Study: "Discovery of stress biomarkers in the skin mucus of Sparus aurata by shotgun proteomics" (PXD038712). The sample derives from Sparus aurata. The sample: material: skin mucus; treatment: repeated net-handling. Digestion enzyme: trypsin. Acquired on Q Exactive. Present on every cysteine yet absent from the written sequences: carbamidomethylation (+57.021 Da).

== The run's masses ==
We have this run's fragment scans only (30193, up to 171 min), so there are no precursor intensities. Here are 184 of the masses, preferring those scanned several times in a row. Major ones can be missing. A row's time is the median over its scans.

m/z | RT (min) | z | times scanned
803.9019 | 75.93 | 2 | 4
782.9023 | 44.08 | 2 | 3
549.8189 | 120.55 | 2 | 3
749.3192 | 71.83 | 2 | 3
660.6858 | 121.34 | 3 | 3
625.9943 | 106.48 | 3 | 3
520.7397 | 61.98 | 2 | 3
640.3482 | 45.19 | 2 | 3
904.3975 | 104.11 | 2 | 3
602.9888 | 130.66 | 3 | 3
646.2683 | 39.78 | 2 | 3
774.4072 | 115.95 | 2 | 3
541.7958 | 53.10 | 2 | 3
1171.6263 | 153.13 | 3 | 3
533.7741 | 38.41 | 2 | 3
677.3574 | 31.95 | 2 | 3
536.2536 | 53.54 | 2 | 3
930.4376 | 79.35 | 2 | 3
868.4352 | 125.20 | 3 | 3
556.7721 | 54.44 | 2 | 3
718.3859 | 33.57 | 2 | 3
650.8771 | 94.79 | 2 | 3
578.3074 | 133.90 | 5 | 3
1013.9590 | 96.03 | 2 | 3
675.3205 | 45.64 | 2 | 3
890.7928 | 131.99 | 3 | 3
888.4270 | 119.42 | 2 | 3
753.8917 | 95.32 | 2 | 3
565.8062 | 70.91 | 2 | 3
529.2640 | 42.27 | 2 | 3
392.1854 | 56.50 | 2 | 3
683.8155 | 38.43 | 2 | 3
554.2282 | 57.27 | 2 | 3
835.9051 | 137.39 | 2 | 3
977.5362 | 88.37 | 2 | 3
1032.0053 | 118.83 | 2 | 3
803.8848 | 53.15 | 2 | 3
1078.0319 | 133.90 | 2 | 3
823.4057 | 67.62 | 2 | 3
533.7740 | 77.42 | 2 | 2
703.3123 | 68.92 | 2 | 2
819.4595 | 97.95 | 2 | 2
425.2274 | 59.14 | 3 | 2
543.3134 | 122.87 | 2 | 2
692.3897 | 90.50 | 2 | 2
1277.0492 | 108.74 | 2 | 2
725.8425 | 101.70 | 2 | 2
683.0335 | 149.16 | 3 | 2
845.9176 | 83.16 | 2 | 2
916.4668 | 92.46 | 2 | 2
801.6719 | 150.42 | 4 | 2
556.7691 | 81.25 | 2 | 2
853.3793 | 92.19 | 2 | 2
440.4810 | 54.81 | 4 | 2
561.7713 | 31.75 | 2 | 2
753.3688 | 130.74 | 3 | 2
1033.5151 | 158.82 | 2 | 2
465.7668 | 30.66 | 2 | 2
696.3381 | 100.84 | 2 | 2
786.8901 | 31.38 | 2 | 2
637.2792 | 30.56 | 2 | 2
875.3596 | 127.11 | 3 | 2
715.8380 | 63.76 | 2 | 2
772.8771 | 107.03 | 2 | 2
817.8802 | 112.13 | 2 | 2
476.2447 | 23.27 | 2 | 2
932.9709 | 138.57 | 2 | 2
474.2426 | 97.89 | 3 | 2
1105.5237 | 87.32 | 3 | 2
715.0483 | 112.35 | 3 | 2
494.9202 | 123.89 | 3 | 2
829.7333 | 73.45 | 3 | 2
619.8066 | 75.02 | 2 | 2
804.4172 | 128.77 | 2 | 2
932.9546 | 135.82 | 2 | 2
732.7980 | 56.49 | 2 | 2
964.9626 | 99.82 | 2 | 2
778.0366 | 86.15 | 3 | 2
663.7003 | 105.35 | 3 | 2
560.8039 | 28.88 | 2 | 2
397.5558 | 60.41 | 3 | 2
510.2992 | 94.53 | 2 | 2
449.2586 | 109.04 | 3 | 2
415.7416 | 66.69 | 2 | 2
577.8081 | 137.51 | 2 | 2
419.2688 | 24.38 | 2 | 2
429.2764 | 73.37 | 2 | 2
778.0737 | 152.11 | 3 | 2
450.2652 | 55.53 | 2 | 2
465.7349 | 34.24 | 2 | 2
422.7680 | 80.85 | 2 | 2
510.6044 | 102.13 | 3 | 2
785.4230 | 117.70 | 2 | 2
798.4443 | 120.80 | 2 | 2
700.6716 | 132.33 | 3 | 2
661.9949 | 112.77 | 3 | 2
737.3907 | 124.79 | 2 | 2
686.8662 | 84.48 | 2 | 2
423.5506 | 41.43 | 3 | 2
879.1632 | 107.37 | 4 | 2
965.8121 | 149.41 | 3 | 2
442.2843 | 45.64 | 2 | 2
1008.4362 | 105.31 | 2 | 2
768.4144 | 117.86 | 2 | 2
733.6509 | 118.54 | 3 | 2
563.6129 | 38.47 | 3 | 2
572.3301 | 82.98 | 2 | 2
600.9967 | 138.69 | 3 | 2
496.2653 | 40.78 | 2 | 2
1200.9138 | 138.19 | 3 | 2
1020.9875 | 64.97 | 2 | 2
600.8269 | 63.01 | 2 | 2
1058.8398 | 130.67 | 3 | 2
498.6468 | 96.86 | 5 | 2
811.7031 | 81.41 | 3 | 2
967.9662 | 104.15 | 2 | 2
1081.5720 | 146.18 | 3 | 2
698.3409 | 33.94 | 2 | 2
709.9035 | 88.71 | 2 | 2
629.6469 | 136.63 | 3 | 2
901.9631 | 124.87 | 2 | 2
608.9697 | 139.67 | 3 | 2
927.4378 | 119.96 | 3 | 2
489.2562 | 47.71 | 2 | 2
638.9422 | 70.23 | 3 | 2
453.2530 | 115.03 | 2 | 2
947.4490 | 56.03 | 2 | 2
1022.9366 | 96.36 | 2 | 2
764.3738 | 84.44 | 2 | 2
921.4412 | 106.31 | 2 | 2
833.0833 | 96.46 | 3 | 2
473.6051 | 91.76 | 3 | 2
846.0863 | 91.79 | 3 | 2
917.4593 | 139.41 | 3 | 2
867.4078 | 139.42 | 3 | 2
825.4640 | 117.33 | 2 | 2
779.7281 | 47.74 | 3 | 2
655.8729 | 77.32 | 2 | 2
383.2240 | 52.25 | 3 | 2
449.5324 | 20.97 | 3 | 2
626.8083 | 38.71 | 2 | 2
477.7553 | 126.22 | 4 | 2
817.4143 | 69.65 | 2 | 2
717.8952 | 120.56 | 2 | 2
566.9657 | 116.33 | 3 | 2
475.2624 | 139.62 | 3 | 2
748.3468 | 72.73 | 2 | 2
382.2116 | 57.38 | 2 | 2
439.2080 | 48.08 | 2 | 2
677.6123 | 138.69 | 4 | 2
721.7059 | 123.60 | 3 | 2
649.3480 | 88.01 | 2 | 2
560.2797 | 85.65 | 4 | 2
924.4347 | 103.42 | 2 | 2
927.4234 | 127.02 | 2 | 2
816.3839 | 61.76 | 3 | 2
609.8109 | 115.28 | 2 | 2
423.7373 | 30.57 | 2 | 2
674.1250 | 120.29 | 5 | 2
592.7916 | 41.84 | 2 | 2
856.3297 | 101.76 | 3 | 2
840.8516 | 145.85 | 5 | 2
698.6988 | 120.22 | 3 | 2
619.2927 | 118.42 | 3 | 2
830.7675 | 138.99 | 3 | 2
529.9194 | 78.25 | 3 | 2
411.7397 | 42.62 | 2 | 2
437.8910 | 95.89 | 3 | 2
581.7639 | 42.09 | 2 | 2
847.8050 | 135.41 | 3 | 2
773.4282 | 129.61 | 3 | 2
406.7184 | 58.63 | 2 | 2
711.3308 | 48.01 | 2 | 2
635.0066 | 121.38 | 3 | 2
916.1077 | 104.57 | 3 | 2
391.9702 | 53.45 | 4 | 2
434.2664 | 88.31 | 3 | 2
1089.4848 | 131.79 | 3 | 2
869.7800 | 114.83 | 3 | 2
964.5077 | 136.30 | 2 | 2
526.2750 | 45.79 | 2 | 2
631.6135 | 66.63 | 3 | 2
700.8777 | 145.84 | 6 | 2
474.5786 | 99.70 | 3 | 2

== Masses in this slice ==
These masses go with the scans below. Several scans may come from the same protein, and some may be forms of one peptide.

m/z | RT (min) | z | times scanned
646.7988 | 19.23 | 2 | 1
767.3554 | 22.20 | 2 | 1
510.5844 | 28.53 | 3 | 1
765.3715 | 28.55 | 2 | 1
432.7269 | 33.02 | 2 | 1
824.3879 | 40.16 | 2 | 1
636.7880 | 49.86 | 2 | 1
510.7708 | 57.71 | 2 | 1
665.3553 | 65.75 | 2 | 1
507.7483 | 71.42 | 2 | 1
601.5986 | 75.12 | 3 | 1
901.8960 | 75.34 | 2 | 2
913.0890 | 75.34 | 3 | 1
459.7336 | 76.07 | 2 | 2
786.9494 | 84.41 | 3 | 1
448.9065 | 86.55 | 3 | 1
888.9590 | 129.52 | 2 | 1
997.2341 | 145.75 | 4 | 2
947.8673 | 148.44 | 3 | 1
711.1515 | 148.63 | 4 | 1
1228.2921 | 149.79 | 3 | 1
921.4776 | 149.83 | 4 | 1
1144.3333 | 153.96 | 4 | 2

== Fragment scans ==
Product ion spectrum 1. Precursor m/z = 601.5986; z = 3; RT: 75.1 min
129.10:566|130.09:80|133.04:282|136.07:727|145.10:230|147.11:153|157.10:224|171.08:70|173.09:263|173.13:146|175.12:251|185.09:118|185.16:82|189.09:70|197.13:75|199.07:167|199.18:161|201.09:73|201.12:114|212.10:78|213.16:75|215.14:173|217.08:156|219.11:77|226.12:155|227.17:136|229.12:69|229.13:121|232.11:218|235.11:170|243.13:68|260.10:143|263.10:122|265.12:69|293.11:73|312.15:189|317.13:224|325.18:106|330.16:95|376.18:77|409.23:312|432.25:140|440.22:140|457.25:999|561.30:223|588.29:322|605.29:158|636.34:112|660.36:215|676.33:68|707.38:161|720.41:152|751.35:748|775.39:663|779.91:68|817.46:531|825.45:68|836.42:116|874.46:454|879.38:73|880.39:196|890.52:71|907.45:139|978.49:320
What it could be:
  GVCVYENTEYMPNAR | very strong, 99%
Labelled peaks: y1 at 175.12, y4 at 457.25, y4++ at 229.13, y5 at 588.29, y6 at 751.35, y7 at 880.39, b2 at 157.10, b3 at 317.13, y4-NH3 at 440.22, a2 at 129.10, C(cam) immonium at 133.04, Y immonium at 136.07

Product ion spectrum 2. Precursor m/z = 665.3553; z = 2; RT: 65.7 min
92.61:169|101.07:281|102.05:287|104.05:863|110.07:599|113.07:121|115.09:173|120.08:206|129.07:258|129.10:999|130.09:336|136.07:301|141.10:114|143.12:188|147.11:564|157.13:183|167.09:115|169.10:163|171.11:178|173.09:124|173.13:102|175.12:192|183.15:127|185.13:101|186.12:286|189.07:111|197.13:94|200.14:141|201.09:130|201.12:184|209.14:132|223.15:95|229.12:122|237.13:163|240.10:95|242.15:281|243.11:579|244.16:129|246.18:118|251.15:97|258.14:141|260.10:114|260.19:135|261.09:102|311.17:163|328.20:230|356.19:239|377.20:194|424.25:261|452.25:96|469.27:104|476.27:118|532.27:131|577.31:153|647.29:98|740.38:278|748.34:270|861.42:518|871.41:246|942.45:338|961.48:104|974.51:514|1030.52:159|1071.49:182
What it could be:
  GANILLTDNGDVK | very strong, 99%
Labelled peaks: y1 at 147.11, y2 at 246.18, y5 at 532.27, y6 at 647.29, y7 at 748.34, y8 at 861.42, y9 at 974.51, b2 at 129.07, b3 at 243.11, b4 at 356.19, b5 at 469.27, y1-H2O at 129.10, y1-NH3 at 130.09, b5-NH3 at 452.25, a2 at 101.07, a4 at 328.20

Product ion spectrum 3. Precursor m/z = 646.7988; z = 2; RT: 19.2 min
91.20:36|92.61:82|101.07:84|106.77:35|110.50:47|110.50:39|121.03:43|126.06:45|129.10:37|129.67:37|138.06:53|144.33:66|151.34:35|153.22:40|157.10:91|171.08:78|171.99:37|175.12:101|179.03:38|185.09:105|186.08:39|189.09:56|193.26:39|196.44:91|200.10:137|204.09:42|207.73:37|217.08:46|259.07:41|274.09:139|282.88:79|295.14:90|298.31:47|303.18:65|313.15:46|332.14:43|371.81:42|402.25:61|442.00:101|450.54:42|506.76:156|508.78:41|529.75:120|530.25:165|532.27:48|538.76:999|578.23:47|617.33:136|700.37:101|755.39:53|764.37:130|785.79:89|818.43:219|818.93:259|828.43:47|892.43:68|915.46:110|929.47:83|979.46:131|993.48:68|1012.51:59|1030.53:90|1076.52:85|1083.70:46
What it could be:
  TDPSQM[+15.9949]TNVQR | very strong, 99%
Labelled peaks: y1 at 175.12, y2 at 303.18, y3 at 402.25, y5 at 617.33, y6 at 764.37, y7 at 892.43, y8 at 979.46, y9 at 1076.52, y9++ at 538.76, b2 at 217.08, y6-CH4SO at 700.37, y7-CH4SO at 828.43, y8-CH4SO at 915.46, y9-CH4SO at 1012.51, y9-CH4SO++ at 506.76, y9-H2O++ at 529.75, y9-NH3++ at 530.25, a2 at 189.09, internal PSQ-H2O at 295.14, internal PSQ at 313.15, Q immonium at 101.07

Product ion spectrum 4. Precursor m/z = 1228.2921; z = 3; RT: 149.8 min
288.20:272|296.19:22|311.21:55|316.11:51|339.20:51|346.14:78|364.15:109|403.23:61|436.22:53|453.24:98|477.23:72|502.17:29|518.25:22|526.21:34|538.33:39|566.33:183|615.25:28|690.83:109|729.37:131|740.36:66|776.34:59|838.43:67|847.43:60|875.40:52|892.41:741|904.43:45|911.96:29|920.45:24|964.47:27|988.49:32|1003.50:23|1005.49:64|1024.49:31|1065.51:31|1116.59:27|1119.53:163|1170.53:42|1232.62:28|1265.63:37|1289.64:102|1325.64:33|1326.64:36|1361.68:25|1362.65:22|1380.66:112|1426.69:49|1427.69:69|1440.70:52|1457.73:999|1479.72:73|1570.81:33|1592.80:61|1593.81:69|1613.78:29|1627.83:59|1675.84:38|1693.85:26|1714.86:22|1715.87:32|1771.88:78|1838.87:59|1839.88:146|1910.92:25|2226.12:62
What it could be:
  DTFLKPDFTSLDVLTFAGSGIPAGINIPNYDDIR | very strong, 99%
Labelled peaks: y2 at 288.20, y3 at 403.23, y4 at 518.25, y7 at 892.41, y8 at 1005.49, y9 at 1119.53, y10 at 1232.62, y11 at 1289.64, y13 at 1457.73, y13++ at 729.37, y14 at 1570.81, y15 at 1627.83, y16 at 1714.86, y17 at 1771.88, b3 at 364.15, b4 at 477.23, b8 at 964.47, b9 at 1065.51, b11 at 1265.63, b12 at 1380.66, b12++ at 690.83, b13 at 1479.72, b13++ at 740.36, b14 at 1592.80, b15 at 1693.85, b15++ at 847.43, b21 at 2226.12, y13-NH3 at 1440.70, b3-H2O at 346.14, b12-H2O at 1362.65, b15-H2O at 1675.84, b15-H2O++ at 838.43, b16-H2O++ at 911.96, internal GIPA at 339.20, internal PAGIN at 453.24, internal PAGINI at 566.33, b14 isotope at 1593.81, y16 isotope at 1715.87

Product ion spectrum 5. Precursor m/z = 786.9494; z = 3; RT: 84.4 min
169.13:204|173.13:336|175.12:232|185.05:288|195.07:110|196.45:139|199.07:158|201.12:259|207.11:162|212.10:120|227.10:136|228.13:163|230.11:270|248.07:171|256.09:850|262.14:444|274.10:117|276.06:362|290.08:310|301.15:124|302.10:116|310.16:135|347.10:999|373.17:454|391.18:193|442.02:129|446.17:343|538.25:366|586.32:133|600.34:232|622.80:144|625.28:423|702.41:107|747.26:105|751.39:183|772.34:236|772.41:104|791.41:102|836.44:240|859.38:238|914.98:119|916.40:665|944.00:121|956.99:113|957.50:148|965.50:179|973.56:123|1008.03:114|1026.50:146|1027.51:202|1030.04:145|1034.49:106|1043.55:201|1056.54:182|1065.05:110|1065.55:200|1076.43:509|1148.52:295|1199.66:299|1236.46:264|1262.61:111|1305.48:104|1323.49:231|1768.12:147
What it could be:
  DCAVDGECESCCGSFSFEDK | very strong, 99%
Labelled peaks: y2 at 262.14, y3 at 391.18, y4 at 538.25, y5 at 625.28, y6 at 772.34, y7 at 859.38, y8 at 916.40, y9 at 1076.43, y10 at 1236.46, y11 at 1323.49, b2 at 276.06, b3 at 347.10, b4 at 446.17, b7 at 747.26, y3-H2O at 373.17, y11-H2O at 1305.48, a2 at 248.07, internal EC at 290.08, internal DGE at 302.10

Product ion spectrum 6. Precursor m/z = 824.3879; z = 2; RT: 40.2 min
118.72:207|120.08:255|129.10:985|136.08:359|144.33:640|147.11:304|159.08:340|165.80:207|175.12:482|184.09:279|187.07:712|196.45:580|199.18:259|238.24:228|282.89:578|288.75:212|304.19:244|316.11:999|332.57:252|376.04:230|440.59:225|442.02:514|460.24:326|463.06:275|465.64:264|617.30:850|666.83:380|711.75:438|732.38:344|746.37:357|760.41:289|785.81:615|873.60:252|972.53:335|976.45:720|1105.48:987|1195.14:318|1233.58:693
What it could be:
  GEEVKEEDCLANVR | very strong, 99%
Labelled peaks: y1 at 175.12, y6 at 732.38, y8 at 976.45, y9 at 1105.48, y10 at 1233.58, y10++ at 617.30, y11++ at 666.83, b2 at 187.07, b3 at 316.11, a2 at 159.08

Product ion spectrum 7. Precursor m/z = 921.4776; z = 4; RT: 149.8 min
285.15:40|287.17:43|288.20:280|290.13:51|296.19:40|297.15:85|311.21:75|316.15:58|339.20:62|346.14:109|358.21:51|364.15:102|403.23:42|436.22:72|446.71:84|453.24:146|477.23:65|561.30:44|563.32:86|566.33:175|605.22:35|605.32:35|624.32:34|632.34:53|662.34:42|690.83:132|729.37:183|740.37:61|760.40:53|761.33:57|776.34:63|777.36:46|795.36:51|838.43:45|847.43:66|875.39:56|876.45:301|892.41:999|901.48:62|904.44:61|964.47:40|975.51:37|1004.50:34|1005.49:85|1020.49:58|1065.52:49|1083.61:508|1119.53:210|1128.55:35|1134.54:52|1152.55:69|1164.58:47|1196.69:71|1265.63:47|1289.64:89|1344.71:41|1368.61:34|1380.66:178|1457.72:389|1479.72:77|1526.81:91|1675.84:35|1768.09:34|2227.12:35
Same neutral mass as scan 4, in a different charge state and at about the same time. Recurring here: that scan's y2, y3, y7, y8, y9, y11, y13 and y13++.
What it could be:
  DTFLKPDFTSLDVLTFAGSGIPAGINIPNYDDIR | strong, 90%
Labelled peaks: y2 at 288.20, y3 at 403.23, y6 at 795.36, y7 at 892.41, y7++ at 446.71, y8 at 1005.49, y9 at 1119.53, y11 at 1289.64, y13 at 1457.72, y13++ at 729.37, b3 at 364.15, b4 at 477.23, b5 at 605.32, b8 at 964.47, b9 at 1065.52, b10 at 1152.55, b11 at 1265.63, b12 at 1380.66, b12++ at 690.83, b13 at 1479.72, b13++ at 740.37, b15++ at 847.43, b3-H2O at 346.14, b10-H2O at 1134.54, b11-H2O++ at 624.32, b15-H2O at 1675.84, b15-H2O++ at 838.43, internal GIN at 285.15, internal SLD at 316.15, internal GIPA at 339.20, internal PAGIN at 453.24, internal PAGINI at 566.33, internal PNYDD at 605.22

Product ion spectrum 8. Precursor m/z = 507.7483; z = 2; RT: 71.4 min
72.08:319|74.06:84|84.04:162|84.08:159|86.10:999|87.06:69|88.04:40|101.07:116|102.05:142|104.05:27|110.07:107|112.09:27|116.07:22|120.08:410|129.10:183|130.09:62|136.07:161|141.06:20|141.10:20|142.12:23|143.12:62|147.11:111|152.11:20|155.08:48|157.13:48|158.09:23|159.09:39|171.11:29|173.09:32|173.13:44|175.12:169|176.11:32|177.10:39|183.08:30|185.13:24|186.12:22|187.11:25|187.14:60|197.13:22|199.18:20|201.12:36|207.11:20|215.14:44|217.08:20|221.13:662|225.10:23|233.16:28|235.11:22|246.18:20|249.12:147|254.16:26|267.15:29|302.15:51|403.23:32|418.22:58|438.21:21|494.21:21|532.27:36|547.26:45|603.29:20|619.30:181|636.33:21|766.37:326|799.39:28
What it could be:
  TFFSEVER | very strong, 99%
Labelled peaks: y1 at 175.12, y3 at 403.23, y4 at 532.27, y5 at 619.30, y6 at 766.37, b2 at 249.12, y1-NH3 at 158.09, a1 at 74.06, a2 at 221.13, internal FS-CO at 207.11, internal SE at 217.08, internal FS at 235.11, V immonium at 72.08, E-H2O immonium at 84.04, E immonium at 102.05, R-NH3 immonium at 112.09, F immonium at 120.08

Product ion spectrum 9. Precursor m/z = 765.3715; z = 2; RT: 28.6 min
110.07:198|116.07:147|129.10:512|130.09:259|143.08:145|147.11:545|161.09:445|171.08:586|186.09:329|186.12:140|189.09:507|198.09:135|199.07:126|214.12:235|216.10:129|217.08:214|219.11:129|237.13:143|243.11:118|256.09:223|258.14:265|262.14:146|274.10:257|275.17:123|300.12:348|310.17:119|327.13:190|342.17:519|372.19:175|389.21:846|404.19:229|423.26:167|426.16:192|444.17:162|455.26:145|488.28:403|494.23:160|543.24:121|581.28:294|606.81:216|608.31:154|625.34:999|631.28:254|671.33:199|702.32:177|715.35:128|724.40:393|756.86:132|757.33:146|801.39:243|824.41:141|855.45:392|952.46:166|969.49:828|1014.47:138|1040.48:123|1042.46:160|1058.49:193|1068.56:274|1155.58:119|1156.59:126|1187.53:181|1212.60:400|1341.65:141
What it could be:
  TSEGSVNMVHVNQK | very strong, 99%
Labelled peaks: y1 at 147.11, y2 at 275.17, y3 at 389.21, y4 at 488.28, y5 at 625.34, y6 at 724.40, y7 at 855.45, y8 at 969.49, y9 at 1068.56, y10 at 1155.58, y11 at 1212.60, y11++ at 606.81, y12 at 1341.65, y12++ at 671.33, b2 at 189.09, b10 at 1042.46, y1-H2O at 129.10, y1-NH3 at 130.09, y2-NH3 at 258.14, y3-NH3 at 372.19, y5-NH3 at 608.31, y8-NH3 at 952.46, b2-H2O at 171.08, b3-H2O at 300.12, b5-H2O at 444.17, b6-H2O at 543.24, a2 at 161.09, p-NH3++ at 756.86, internal VN-CO at 186.12, internal SE-H2O at 199.07, internal VN at 214.12, internal SE at 217.08, internal VH at 237.13, internal NQ at 243.11, internal SEG-H2O at 256.09, internal SEG at 274.10, internal VNQ at 342.17, H immonium at 110.07, y10 isotope at 1156.59
Looks chimeric with: GGTEEEQVAHTMDK (2+), giving b3 at 216.10, y2 at 262.14, y4 at 494.23, y5 at 631.28, y6 at 702.32, y7 at 801.39, y9 at 1058.49, y10 at 1187.53

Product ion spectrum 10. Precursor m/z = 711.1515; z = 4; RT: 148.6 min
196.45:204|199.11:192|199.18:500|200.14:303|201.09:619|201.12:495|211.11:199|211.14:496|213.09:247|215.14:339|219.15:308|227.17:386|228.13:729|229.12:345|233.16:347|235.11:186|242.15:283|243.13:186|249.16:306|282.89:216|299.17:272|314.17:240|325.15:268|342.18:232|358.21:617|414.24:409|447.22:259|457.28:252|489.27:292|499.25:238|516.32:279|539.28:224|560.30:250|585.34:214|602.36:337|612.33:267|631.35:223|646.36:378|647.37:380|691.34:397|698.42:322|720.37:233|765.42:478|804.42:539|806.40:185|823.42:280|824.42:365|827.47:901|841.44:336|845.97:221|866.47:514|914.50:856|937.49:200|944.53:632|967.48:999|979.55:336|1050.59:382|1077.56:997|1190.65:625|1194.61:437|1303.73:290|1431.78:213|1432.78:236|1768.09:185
What it could be:
  AEIANLQTIPLFVQLLYSPVDNVKR | very strong, 99%
Labelled peaks: y4 at 516.32, y5 at 631.35, y7 at 827.47, y7++ at 414.24, y8 at 914.50, y9 at 1077.56, y9++ at 539.28, y10 at 1190.65, y11 at 1303.73, y12 at 1431.78, y16++ at 944.53, b2 at 201.09, b3 at 314.17, b5 at 499.25, b6 at 612.33, b8 at 841.44, b8-H2O at 823.42, b8-NH3 at 824.42, b9-NH3 at 937.49, internal IAN at 299.17, internal PLF at 358.21, internal YSPV at 447.22, internal PLFV at 457.28, internal PLFVQ at 585.34, internal PLFVQL at 698.42, y12 isotope at 1432.78

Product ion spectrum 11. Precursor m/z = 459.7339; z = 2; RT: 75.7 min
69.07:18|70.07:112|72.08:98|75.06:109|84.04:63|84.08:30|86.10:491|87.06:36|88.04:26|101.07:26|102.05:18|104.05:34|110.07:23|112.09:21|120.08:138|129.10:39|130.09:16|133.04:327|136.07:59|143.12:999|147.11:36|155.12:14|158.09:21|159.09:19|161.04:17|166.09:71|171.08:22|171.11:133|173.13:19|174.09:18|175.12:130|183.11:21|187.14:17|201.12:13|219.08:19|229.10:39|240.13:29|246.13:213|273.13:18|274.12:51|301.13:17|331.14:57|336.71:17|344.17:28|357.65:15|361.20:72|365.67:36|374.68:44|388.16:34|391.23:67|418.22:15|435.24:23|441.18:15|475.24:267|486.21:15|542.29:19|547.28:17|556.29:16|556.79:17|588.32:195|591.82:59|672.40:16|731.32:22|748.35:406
What it could be:
  GICINWR | very strong, 99%
Labelled peaks: y1 at 175.12, y2 at 361.20, y3 at 475.24, y4 at 588.32, y5 at 748.35, y5++ at 374.68, b2 at 171.11, b3 at 331.14, y1-NH3 at 158.09, y2-NH3 at 344.17, y5-NH3 at 731.32, a2 at 143.12, internal IC-CO at 246.13, internal NW-CO at 273.13, internal IC at 274.12, internal NW at 301.13, internal CIN at 388.16, L/I immonium at 86.10, N immonium at 87.06, R-NH3 immonium at 112.09, C(cam) immonium at 133.04, W immonium at 159.09

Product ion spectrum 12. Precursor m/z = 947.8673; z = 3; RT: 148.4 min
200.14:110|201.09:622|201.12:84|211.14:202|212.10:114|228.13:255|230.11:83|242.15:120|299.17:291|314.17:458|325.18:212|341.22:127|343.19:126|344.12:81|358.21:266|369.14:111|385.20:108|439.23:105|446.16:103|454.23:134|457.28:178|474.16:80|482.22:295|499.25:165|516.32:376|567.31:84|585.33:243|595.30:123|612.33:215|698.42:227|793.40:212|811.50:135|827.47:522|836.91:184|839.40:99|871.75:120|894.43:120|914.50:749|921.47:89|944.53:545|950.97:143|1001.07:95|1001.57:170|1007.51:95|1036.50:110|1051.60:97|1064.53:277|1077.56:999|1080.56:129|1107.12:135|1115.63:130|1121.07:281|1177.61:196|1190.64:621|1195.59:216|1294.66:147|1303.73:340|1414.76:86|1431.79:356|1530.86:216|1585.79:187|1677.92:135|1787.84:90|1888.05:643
The same neutral mass as scan 10, at another charge and at about the same time. Recurring here: that scan's y4, y7, y8, y9, y10, y11, y12 and y16++.
What it could be:
  AEIANLQTIPLFVQLLYSPVDNVKR | very strong, 99%
Labelled peaks: y4 at 516.32, y7 at 827.47, y8 at 914.50, y9 at 1077.56, y10 at 1190.64, y11 at 1303.73, y12 at 1431.79, y13 at 1530.86, y14 at 1677.92, y16 at 1888.05, y16++ at 944.53, y17++ at 1001.07, y18++ at 1051.60, y19++ at 1115.63, b2 at 201.09, b3 at 314.17, b4 at 385.20, b5 at 499.25, b6 at 612.33, y12-NH3 at 1414.76, y19-NH3++ at 1107.12, b5-NH3 at 482.22, b6-NH3 at 595.30, internal NL-CO at 200.14, internal IP at 211.14, internal QT-H2O at 212.10, internal NL at 228.13, internal QT at 230.11, internal LQ at 242.15, internal IAN at 299.17, internal LQT-H2O at 325.18, internal VQL at 341.22, internal LQT at 343.19, internal PLF at 358.21, internal PLFV at 457.28, internal PLFVQ at 585.33, internal PLFVQL at 698.42, y17++ isotope at 1001.57
Looks chimeric with: DGNGFLINLIDSPGHVDFSSEVTAALR (3+), giving b4 at 344.12, y10 at 1080.56, y11 at 1195.59, y12 at 1294.66, y15 at 1585.79, y17 at 1787.84

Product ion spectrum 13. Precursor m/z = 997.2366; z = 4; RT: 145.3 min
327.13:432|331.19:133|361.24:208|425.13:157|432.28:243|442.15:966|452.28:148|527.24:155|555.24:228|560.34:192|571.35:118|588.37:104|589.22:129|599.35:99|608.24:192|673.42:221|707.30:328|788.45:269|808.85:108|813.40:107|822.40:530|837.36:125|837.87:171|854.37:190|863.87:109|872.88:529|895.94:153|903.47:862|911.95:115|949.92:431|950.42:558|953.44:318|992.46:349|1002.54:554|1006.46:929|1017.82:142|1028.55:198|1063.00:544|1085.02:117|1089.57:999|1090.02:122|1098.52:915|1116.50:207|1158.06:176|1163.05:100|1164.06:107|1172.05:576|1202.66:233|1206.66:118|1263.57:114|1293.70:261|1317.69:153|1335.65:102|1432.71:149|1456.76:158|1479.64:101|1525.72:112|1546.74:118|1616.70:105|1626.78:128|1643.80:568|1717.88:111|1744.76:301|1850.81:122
What it could be:
  SGPNDHVFVYFTDHGAPGILAFPNDDLSVDDLQATIK | very strong, 99%
Labelled peaks: y3 at 361.24, y4 at 432.28, y5 at 560.34, y6 at 673.42, y7 at 788.45, y8 at 903.47, y9 at 1002.54, y10 at 1089.57, y11 at 1202.66, y12 at 1317.69, y13 at 1432.71, y14 at 1546.74, y15 at 1643.80, y15++ at 822.40, y16++ at 895.94, b6 at 608.24, b7 at 707.30, b8 at 854.37, b9 at 953.44, b10 at 1116.50, b11 at 1263.57, b13 at 1479.64, b14 at 1616.70, b14++ at 808.85, b15++ at 837.36, b16 at 1744.76, b16++ at 872.88, b18++ at 949.92, b19++ at 1006.46, b20++ at 1063.00, b21++ at 1098.52, b22++ at 1172.05, y15-NH3 at 1626.78, y15-H2O++ at 813.40, b16-H2O++ at 863.87, b22-H2O++ at 1163.05, internal PND at 327.13, internal PNDD at 442.15, internal PGILA at 452.28, internal PNDDL at 555.24, internal PGILAF at 599.35, b15++ isotope at 837.87, b18++ isotope at 950.42

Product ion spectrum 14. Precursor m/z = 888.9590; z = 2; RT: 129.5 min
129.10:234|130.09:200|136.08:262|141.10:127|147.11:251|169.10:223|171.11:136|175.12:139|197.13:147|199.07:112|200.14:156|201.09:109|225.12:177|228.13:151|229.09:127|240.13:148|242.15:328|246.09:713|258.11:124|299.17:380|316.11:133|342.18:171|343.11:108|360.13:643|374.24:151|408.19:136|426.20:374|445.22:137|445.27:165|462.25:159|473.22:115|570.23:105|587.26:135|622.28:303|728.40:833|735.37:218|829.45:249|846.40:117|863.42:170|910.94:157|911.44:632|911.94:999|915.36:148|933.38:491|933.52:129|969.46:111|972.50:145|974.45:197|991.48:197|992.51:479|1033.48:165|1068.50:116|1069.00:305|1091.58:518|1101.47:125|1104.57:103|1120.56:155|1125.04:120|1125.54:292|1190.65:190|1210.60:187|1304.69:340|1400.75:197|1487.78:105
What it could be:
  MNNINVVYTPWANLK | very strong, 99%
Labelled peaks: y1 at 147.11, y3 at 374.24, y4 at 445.27, y6 at 728.40, y7 at 829.45, y8 at 992.51, y9 at 1091.58, y10 at 1190.65, y11 at 1304.69, b2 at 246.09, b3 at 360.13, b4 at 473.22, b5 at 587.26, y1-H2O at 129.10, y1-NH3 at 130.09, y12-NH3 at 1400.75, b3-NH3 at 343.11, b5-NH3 at 570.23, a4 at 445.22, internal ANL at 299.17, internal NNI at 342.18, Y immonium at 136.08

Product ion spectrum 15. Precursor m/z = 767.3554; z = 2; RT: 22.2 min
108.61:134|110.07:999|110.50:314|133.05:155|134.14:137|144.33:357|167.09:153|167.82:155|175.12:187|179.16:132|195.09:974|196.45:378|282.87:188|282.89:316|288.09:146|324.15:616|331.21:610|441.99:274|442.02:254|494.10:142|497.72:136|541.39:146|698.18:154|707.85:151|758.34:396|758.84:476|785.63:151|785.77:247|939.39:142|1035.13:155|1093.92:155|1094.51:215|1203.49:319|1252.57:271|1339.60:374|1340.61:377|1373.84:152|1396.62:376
What it could be:
  HGSSAQQTYQDGVR | strong, 90%
Labelled peaks: y1 at 175.12, y3 at 331.21, y9 at 1094.51, y11 at 1252.57, y12 at 1339.60, y13 at 1396.62, b2 at 195.09, b11 at 1203.49, a2 at 167.09, p-H2O++ at 758.34, p-NH3++ at 758.84, H immonium at 110.07, y12 isotope at 1340.61

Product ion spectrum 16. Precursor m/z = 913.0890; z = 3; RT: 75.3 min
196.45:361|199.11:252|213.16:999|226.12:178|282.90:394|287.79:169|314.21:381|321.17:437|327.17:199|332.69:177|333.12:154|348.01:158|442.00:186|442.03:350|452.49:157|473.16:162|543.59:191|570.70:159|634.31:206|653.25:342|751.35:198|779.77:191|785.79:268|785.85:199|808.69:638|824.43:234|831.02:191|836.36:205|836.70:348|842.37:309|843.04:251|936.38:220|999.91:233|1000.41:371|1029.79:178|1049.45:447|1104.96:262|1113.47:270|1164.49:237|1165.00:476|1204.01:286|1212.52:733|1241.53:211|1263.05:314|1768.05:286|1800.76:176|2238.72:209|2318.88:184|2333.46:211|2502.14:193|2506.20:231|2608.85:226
What it could be: unassigned

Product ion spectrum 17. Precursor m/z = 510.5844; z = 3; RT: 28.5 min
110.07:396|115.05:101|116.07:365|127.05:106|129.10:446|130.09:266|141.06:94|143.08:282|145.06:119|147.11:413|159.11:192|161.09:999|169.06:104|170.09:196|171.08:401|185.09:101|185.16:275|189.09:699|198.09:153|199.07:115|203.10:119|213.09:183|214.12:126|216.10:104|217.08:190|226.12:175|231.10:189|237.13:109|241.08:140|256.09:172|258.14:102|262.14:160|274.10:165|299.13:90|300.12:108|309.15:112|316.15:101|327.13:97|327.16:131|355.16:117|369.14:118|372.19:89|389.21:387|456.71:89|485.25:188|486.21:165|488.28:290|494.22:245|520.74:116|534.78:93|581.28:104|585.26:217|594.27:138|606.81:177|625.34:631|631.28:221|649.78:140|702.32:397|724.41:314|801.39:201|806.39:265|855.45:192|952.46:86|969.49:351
The same neutral mass as scan 9, in a different charge state and at about the same time. Recurring here: that scan's y1, y3, y4, y5, y6, y7, y8 and y11++.
What it could be:
  TSEGSVNMVHVNQK | very strong, 99%
Labelled peaks: y1 at 147.11, y3 at 389.21, y4 at 488.28, y5 at 625.34, y6 at 724.41, y7 at 855.45, y8 at 969.49, y8++ at 485.25, y9++ at 534.78, y11++ at 606.81, b2 at 189.09, y1-H2O at 129.10, y1-NH3 at 130.09, y2-NH3 at 258.14, y3-NH3 at 372.19, y8-NH3 at 952.46, b2-H2O at 171.08, b3-H2O at 300.12, a2 at 161.09, internal GS-H2O at 127.05, internal GS at 145.06, internal SE-H2O at 199.07, internal VN at 214.12, internal SE at 217.08, internal VH at 237.13, internal SEG-H2O at 256.09, internal SEG at 274.10, H immonium at 110.07
Looks chimeric with: GGTEEEQVAHTMDK (3+), giving b2 at 115.05, b3 at 216.10, y2 at 262.14, y4 at 494.22, y5 at 631.28, y6 at 702.32, y7 at 801.39

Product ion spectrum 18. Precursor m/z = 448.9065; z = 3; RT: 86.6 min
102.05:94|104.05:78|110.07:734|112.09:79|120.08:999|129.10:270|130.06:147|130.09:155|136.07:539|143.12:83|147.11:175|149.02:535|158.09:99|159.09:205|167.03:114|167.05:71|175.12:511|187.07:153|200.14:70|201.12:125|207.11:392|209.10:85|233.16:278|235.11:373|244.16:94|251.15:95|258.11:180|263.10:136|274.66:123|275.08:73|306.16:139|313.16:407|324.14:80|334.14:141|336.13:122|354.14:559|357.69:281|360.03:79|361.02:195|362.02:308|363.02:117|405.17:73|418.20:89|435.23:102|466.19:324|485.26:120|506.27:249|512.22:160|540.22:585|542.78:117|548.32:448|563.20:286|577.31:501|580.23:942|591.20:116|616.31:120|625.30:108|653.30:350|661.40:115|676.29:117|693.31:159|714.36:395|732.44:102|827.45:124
What it could be:
  IFDAALHAAPYR | very strong, 99%
Labelled peaks: y1 at 175.12, y3 at 435.23, y4 at 506.27, y5 at 577.31, y6 at 714.36, y6++ at 357.69, y7 at 827.45, y9++ at 485.26, y10++ at 542.78, y11++ at 616.31, y1-NH3 at 158.09, y3-NH3 at 418.20, a2 at 233.16, internal DAA at 258.11, internal FDA at 334.14, internal FDAA at 405.17, H immonium at 110.07, R-NH3 immonium at 112.09, F immonium at 120.08, Y immonium at 136.07
Looks chimeric with: SEHWIINCMR (3+), giving y2 at 306.16, b3 at 354.14, y3 at 466.19, b4 at 540.22, y4 at 580.23, b5 at 653.30, y5 at 693.31

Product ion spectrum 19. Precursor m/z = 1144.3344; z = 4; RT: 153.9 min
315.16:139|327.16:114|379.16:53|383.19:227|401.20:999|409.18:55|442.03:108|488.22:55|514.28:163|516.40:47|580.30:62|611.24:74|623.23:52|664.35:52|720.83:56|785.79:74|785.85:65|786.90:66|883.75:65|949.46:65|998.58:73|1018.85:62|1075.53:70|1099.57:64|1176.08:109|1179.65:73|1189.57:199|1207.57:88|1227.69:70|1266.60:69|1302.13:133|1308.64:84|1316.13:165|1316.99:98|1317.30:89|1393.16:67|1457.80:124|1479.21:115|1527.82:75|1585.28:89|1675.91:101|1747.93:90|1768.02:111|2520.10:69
What it could be: unassigned

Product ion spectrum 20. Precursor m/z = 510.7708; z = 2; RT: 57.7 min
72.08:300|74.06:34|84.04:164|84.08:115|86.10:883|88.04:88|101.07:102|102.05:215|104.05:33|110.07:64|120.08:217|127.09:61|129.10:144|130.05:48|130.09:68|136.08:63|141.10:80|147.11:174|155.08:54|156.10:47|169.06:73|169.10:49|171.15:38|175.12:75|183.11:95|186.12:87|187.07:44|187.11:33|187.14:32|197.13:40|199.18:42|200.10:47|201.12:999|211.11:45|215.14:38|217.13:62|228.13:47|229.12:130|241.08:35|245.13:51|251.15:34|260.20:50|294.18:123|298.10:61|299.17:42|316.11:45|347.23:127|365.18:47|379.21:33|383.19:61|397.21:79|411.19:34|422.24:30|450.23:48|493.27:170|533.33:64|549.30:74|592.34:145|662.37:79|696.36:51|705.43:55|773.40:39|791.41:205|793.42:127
What it could be:
  EGEIVAQFK | very strong, 99%
Labelled peaks: y1 at 147.11, y2 at 294.18, y3 at 422.24, y4 at 493.27, y5 at 592.34, y6 at 705.43, b2 at 187.07, b3 at 316.11, y1-H2O at 129.10, y1-NH3 at 130.09, b2-H2O at 169.06, b3-H2O at 298.10, b4-H2O at 411.19, a1 at 102.05, internal VAQ at 299.17, V immonium at 72.08, E-H2O immonium at 84.04, K-NH3 immonium at 84.08, L/I immonium at 86.10, Q immonium at 101.07, F immonium at 120.08

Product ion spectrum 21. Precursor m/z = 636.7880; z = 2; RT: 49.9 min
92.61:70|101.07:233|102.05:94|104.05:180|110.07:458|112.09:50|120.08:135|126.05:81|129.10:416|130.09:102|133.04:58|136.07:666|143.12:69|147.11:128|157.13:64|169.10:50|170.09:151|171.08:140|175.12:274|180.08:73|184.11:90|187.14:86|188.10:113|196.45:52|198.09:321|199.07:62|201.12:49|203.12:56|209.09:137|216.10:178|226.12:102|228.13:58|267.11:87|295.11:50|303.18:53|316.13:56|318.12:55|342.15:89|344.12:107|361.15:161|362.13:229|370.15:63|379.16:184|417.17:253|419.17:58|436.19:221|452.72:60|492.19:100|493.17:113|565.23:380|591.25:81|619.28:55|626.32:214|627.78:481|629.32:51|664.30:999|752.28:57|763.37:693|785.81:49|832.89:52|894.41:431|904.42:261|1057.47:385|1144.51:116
What it could be:
  QSYMVVETCR | very strong, 99%
Labelled peaks: y1 at 175.12, y3 at 436.19, y4 at 565.23, y5 at 664.30, y6 at 763.37, y7 at 894.41, y8 at 1057.47, y9 at 1144.51, b2 at 216.10, b3 at 379.16, y2-NH3 at 318.12, y3-NH3 at 419.17, b2-H2O at 198.09, b2-NH3 at 199.07, b3-H2O at 361.15, b3-NH3 at 362.13, b4-H2O at 492.19, b4-NH3 at 493.17, b5-H2O at 591.25, a1 at 101.07, a2 at 188.10, p-H2O++ at 627.78, internal YM-CO at 267.11, internal YM at 295.11, E immonium at 102.05, M immonium at 104.05, R-NH3 immonium at 112.09, C(cam) immonium at 133.04, Y immonium at 136.07

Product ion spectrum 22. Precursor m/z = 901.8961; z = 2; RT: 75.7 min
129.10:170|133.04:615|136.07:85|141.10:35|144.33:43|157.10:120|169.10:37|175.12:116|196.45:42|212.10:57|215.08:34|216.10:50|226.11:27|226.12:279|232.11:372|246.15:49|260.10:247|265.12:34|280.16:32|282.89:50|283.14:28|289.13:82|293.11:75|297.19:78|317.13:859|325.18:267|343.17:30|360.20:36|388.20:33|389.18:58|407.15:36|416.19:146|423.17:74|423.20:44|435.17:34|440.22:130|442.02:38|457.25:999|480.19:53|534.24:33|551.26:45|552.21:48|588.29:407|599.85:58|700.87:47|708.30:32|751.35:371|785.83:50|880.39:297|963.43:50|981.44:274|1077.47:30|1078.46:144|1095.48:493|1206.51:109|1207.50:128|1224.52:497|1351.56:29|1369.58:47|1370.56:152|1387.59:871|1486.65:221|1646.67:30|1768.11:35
The same neutral mass as scan 1, at another charge. Shared peaks include scan 1's b2, b3, y1, y4, y5, y6 and y7.
What it could be:
  GVCVYENTEYMPNAR | very strong, 99%
Labelled peaks: y1 at 175.12, y2 at 246.15, y3 at 360.20, y4 at 457.25, y5 at 588.29, y6 at 751.35, y7 at 880.39, y8 at 981.44, y9 at 1095.48, y10 at 1224.52, y11 at 1387.59, y12 at 1486.65, y13 at 1646.67, b2 at 157.10, b3 at 317.13, b4 at 416.19, b6 at 708.30, y3-NH3 at 343.17, y4-NH3 at 440.22, y8-H2O at 963.43, y9-H2O at 1077.47, y9-NH3 at 1078.46, y10-H2O at 1206.51, y10-NH3 at 1207.50, y11-H2O at 1369.58, y11-NH3 at 1370.56, a2 at 129.10, a3 at 289.13, a4 at 388.20, internal PN at 212.10, internal NT at 216.10, internal VC-CO at 232.11, internal VC at 260.10, internal YE-CO at 265.12, internal PNA at 283.14, internal YE at 293.11, internal YEN at 407.15, internal CVY at 423.17, internal CVYE at 552.21, C(cam) immonium at 133.04, Y immonium at 136.07

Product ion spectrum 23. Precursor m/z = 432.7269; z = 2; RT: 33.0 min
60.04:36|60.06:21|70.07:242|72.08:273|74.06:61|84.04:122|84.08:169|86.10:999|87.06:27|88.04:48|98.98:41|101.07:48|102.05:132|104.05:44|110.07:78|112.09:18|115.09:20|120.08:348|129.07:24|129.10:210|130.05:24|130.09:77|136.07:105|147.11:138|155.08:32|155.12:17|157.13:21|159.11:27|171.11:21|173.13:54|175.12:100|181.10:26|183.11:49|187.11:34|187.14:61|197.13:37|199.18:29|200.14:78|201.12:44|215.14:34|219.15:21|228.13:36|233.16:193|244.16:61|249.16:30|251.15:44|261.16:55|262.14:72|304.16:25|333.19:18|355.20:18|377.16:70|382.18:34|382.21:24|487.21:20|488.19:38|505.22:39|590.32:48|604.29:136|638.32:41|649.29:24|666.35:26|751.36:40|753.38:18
What it could be:
  LFVQDDK | very strong, 99%
Labelled peaks: y1 at 147.11, y2 at 262.14, y3 at 377.16, y4 at 505.22, y5 at 604.29, y6 at 751.36, b2 at 261.16, y1-H2O at 129.10, y1-NH3 at 130.09, y4-H2O at 487.21, y4-NH3 at 488.19, a2 at 233.16, internal VQ-CO at 200.14, internal VQ at 228.13, V immonium at 72.08, Q-NH3 immonium at 84.04, K-NH3 immonium at 84.08, L/I immonium at 86.10, D immonium at 88.04, Q immonium at 101.07, F immonium at 120.08

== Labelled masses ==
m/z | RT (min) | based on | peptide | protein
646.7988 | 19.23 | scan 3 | TDPSQM[+15.9949]TNVQR | JUP
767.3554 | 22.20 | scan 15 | HGSSAQQTYQDGVR | JUP
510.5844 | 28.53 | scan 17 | TSEGSVNMVHVNQK | Uncharacterized protein (A0A671UBK6)
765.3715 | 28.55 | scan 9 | TSEGSVNMVHVNQK | Uncharacterized protein (A0A671UBK6)
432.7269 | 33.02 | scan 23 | LFVQDDK | DPP3
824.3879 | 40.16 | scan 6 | GEEVKEEDCLANVR | Glycolipid transfer protein b (A0A671XTK3)
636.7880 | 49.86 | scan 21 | QSYMVVETCR | Uncharacterized protein (A0A671UBK6)
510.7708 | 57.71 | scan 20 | EGEIVAQFK | PA2G4
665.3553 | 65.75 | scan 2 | GANILLTDNGDVK | MAP4K5
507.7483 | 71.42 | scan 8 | TFFSEVER | PA2G4
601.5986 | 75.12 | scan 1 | GVCVYENTEYMPNAR | Uncharacterized protein (A0A671UBK6)
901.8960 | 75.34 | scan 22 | GVCVYENTEYMPNAR | Uncharacterized protein (A0A671UBK6)
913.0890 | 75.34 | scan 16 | unknown | -
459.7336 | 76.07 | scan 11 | GICINWR | Uncharacterized protein (A0A671UBK6)
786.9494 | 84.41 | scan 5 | DCAVDGECESCCGSFSFEDK | DPP3
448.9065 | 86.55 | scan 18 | IFDAALHAAPYR | Glycolipid transfer protein b (A0A671XTK3)
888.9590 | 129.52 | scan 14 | MNNINVVYTPWANLK | CCDC25
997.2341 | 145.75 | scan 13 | SGPNDHVFVYFTDHGAPGILAFPNDDLSVDDLQATIK | LGMN
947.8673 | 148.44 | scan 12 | AEIANLQTIPLFVQLLYSPVDNVKR | JUP
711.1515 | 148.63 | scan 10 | AEIANLQTIPLFVQLLYSPVDNVKR | JUP
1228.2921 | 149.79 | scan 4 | DTFLKPDFTSLDVLTFAGSGIPAGINIPNYDDIR | DPP3
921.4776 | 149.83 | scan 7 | DTFLKPDFTSLDVLTFAGSGIPAGINIPNYDDIR | DPP3
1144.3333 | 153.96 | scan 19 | unknown | -

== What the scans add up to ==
- Scans 1, 9, 11, 17, 21 and 22: 4 peptides of Uncharacterized protein (A0A671UBK6). These scans cover residues 214-227, 397-403, 577-591 and 1012-1021 of its 1041 residues.
- Scans 3, 10, 12 and 15: 3 peptides of Junction plakoglobin a (JUP, A0A671TTF4). These scans cover residues 92-102, 528-541 and 564-588 of its 724 residues.
- Scans 4, 5, 7 and 23: 3 peptides of Dipeptidyl peptidase 3 (DPP3, A0A671VIP8). These scans cover residues 222-241, 363-396 and 457-463 of its 728 residues.
- Scans 6 and 18: 2 peptides of Glycolipid transfer protein b (LOC115592749, A0A671XTK3). These scans cover residues 147-158 and 168-181 of its 209 residues.
- Scans 8 and 20: 2 peptides of Proliferation-associated 2G4, a (PA2G4, A0A671WCM6). These scans cover residues 262-269 and 310-318 of its 391 residues.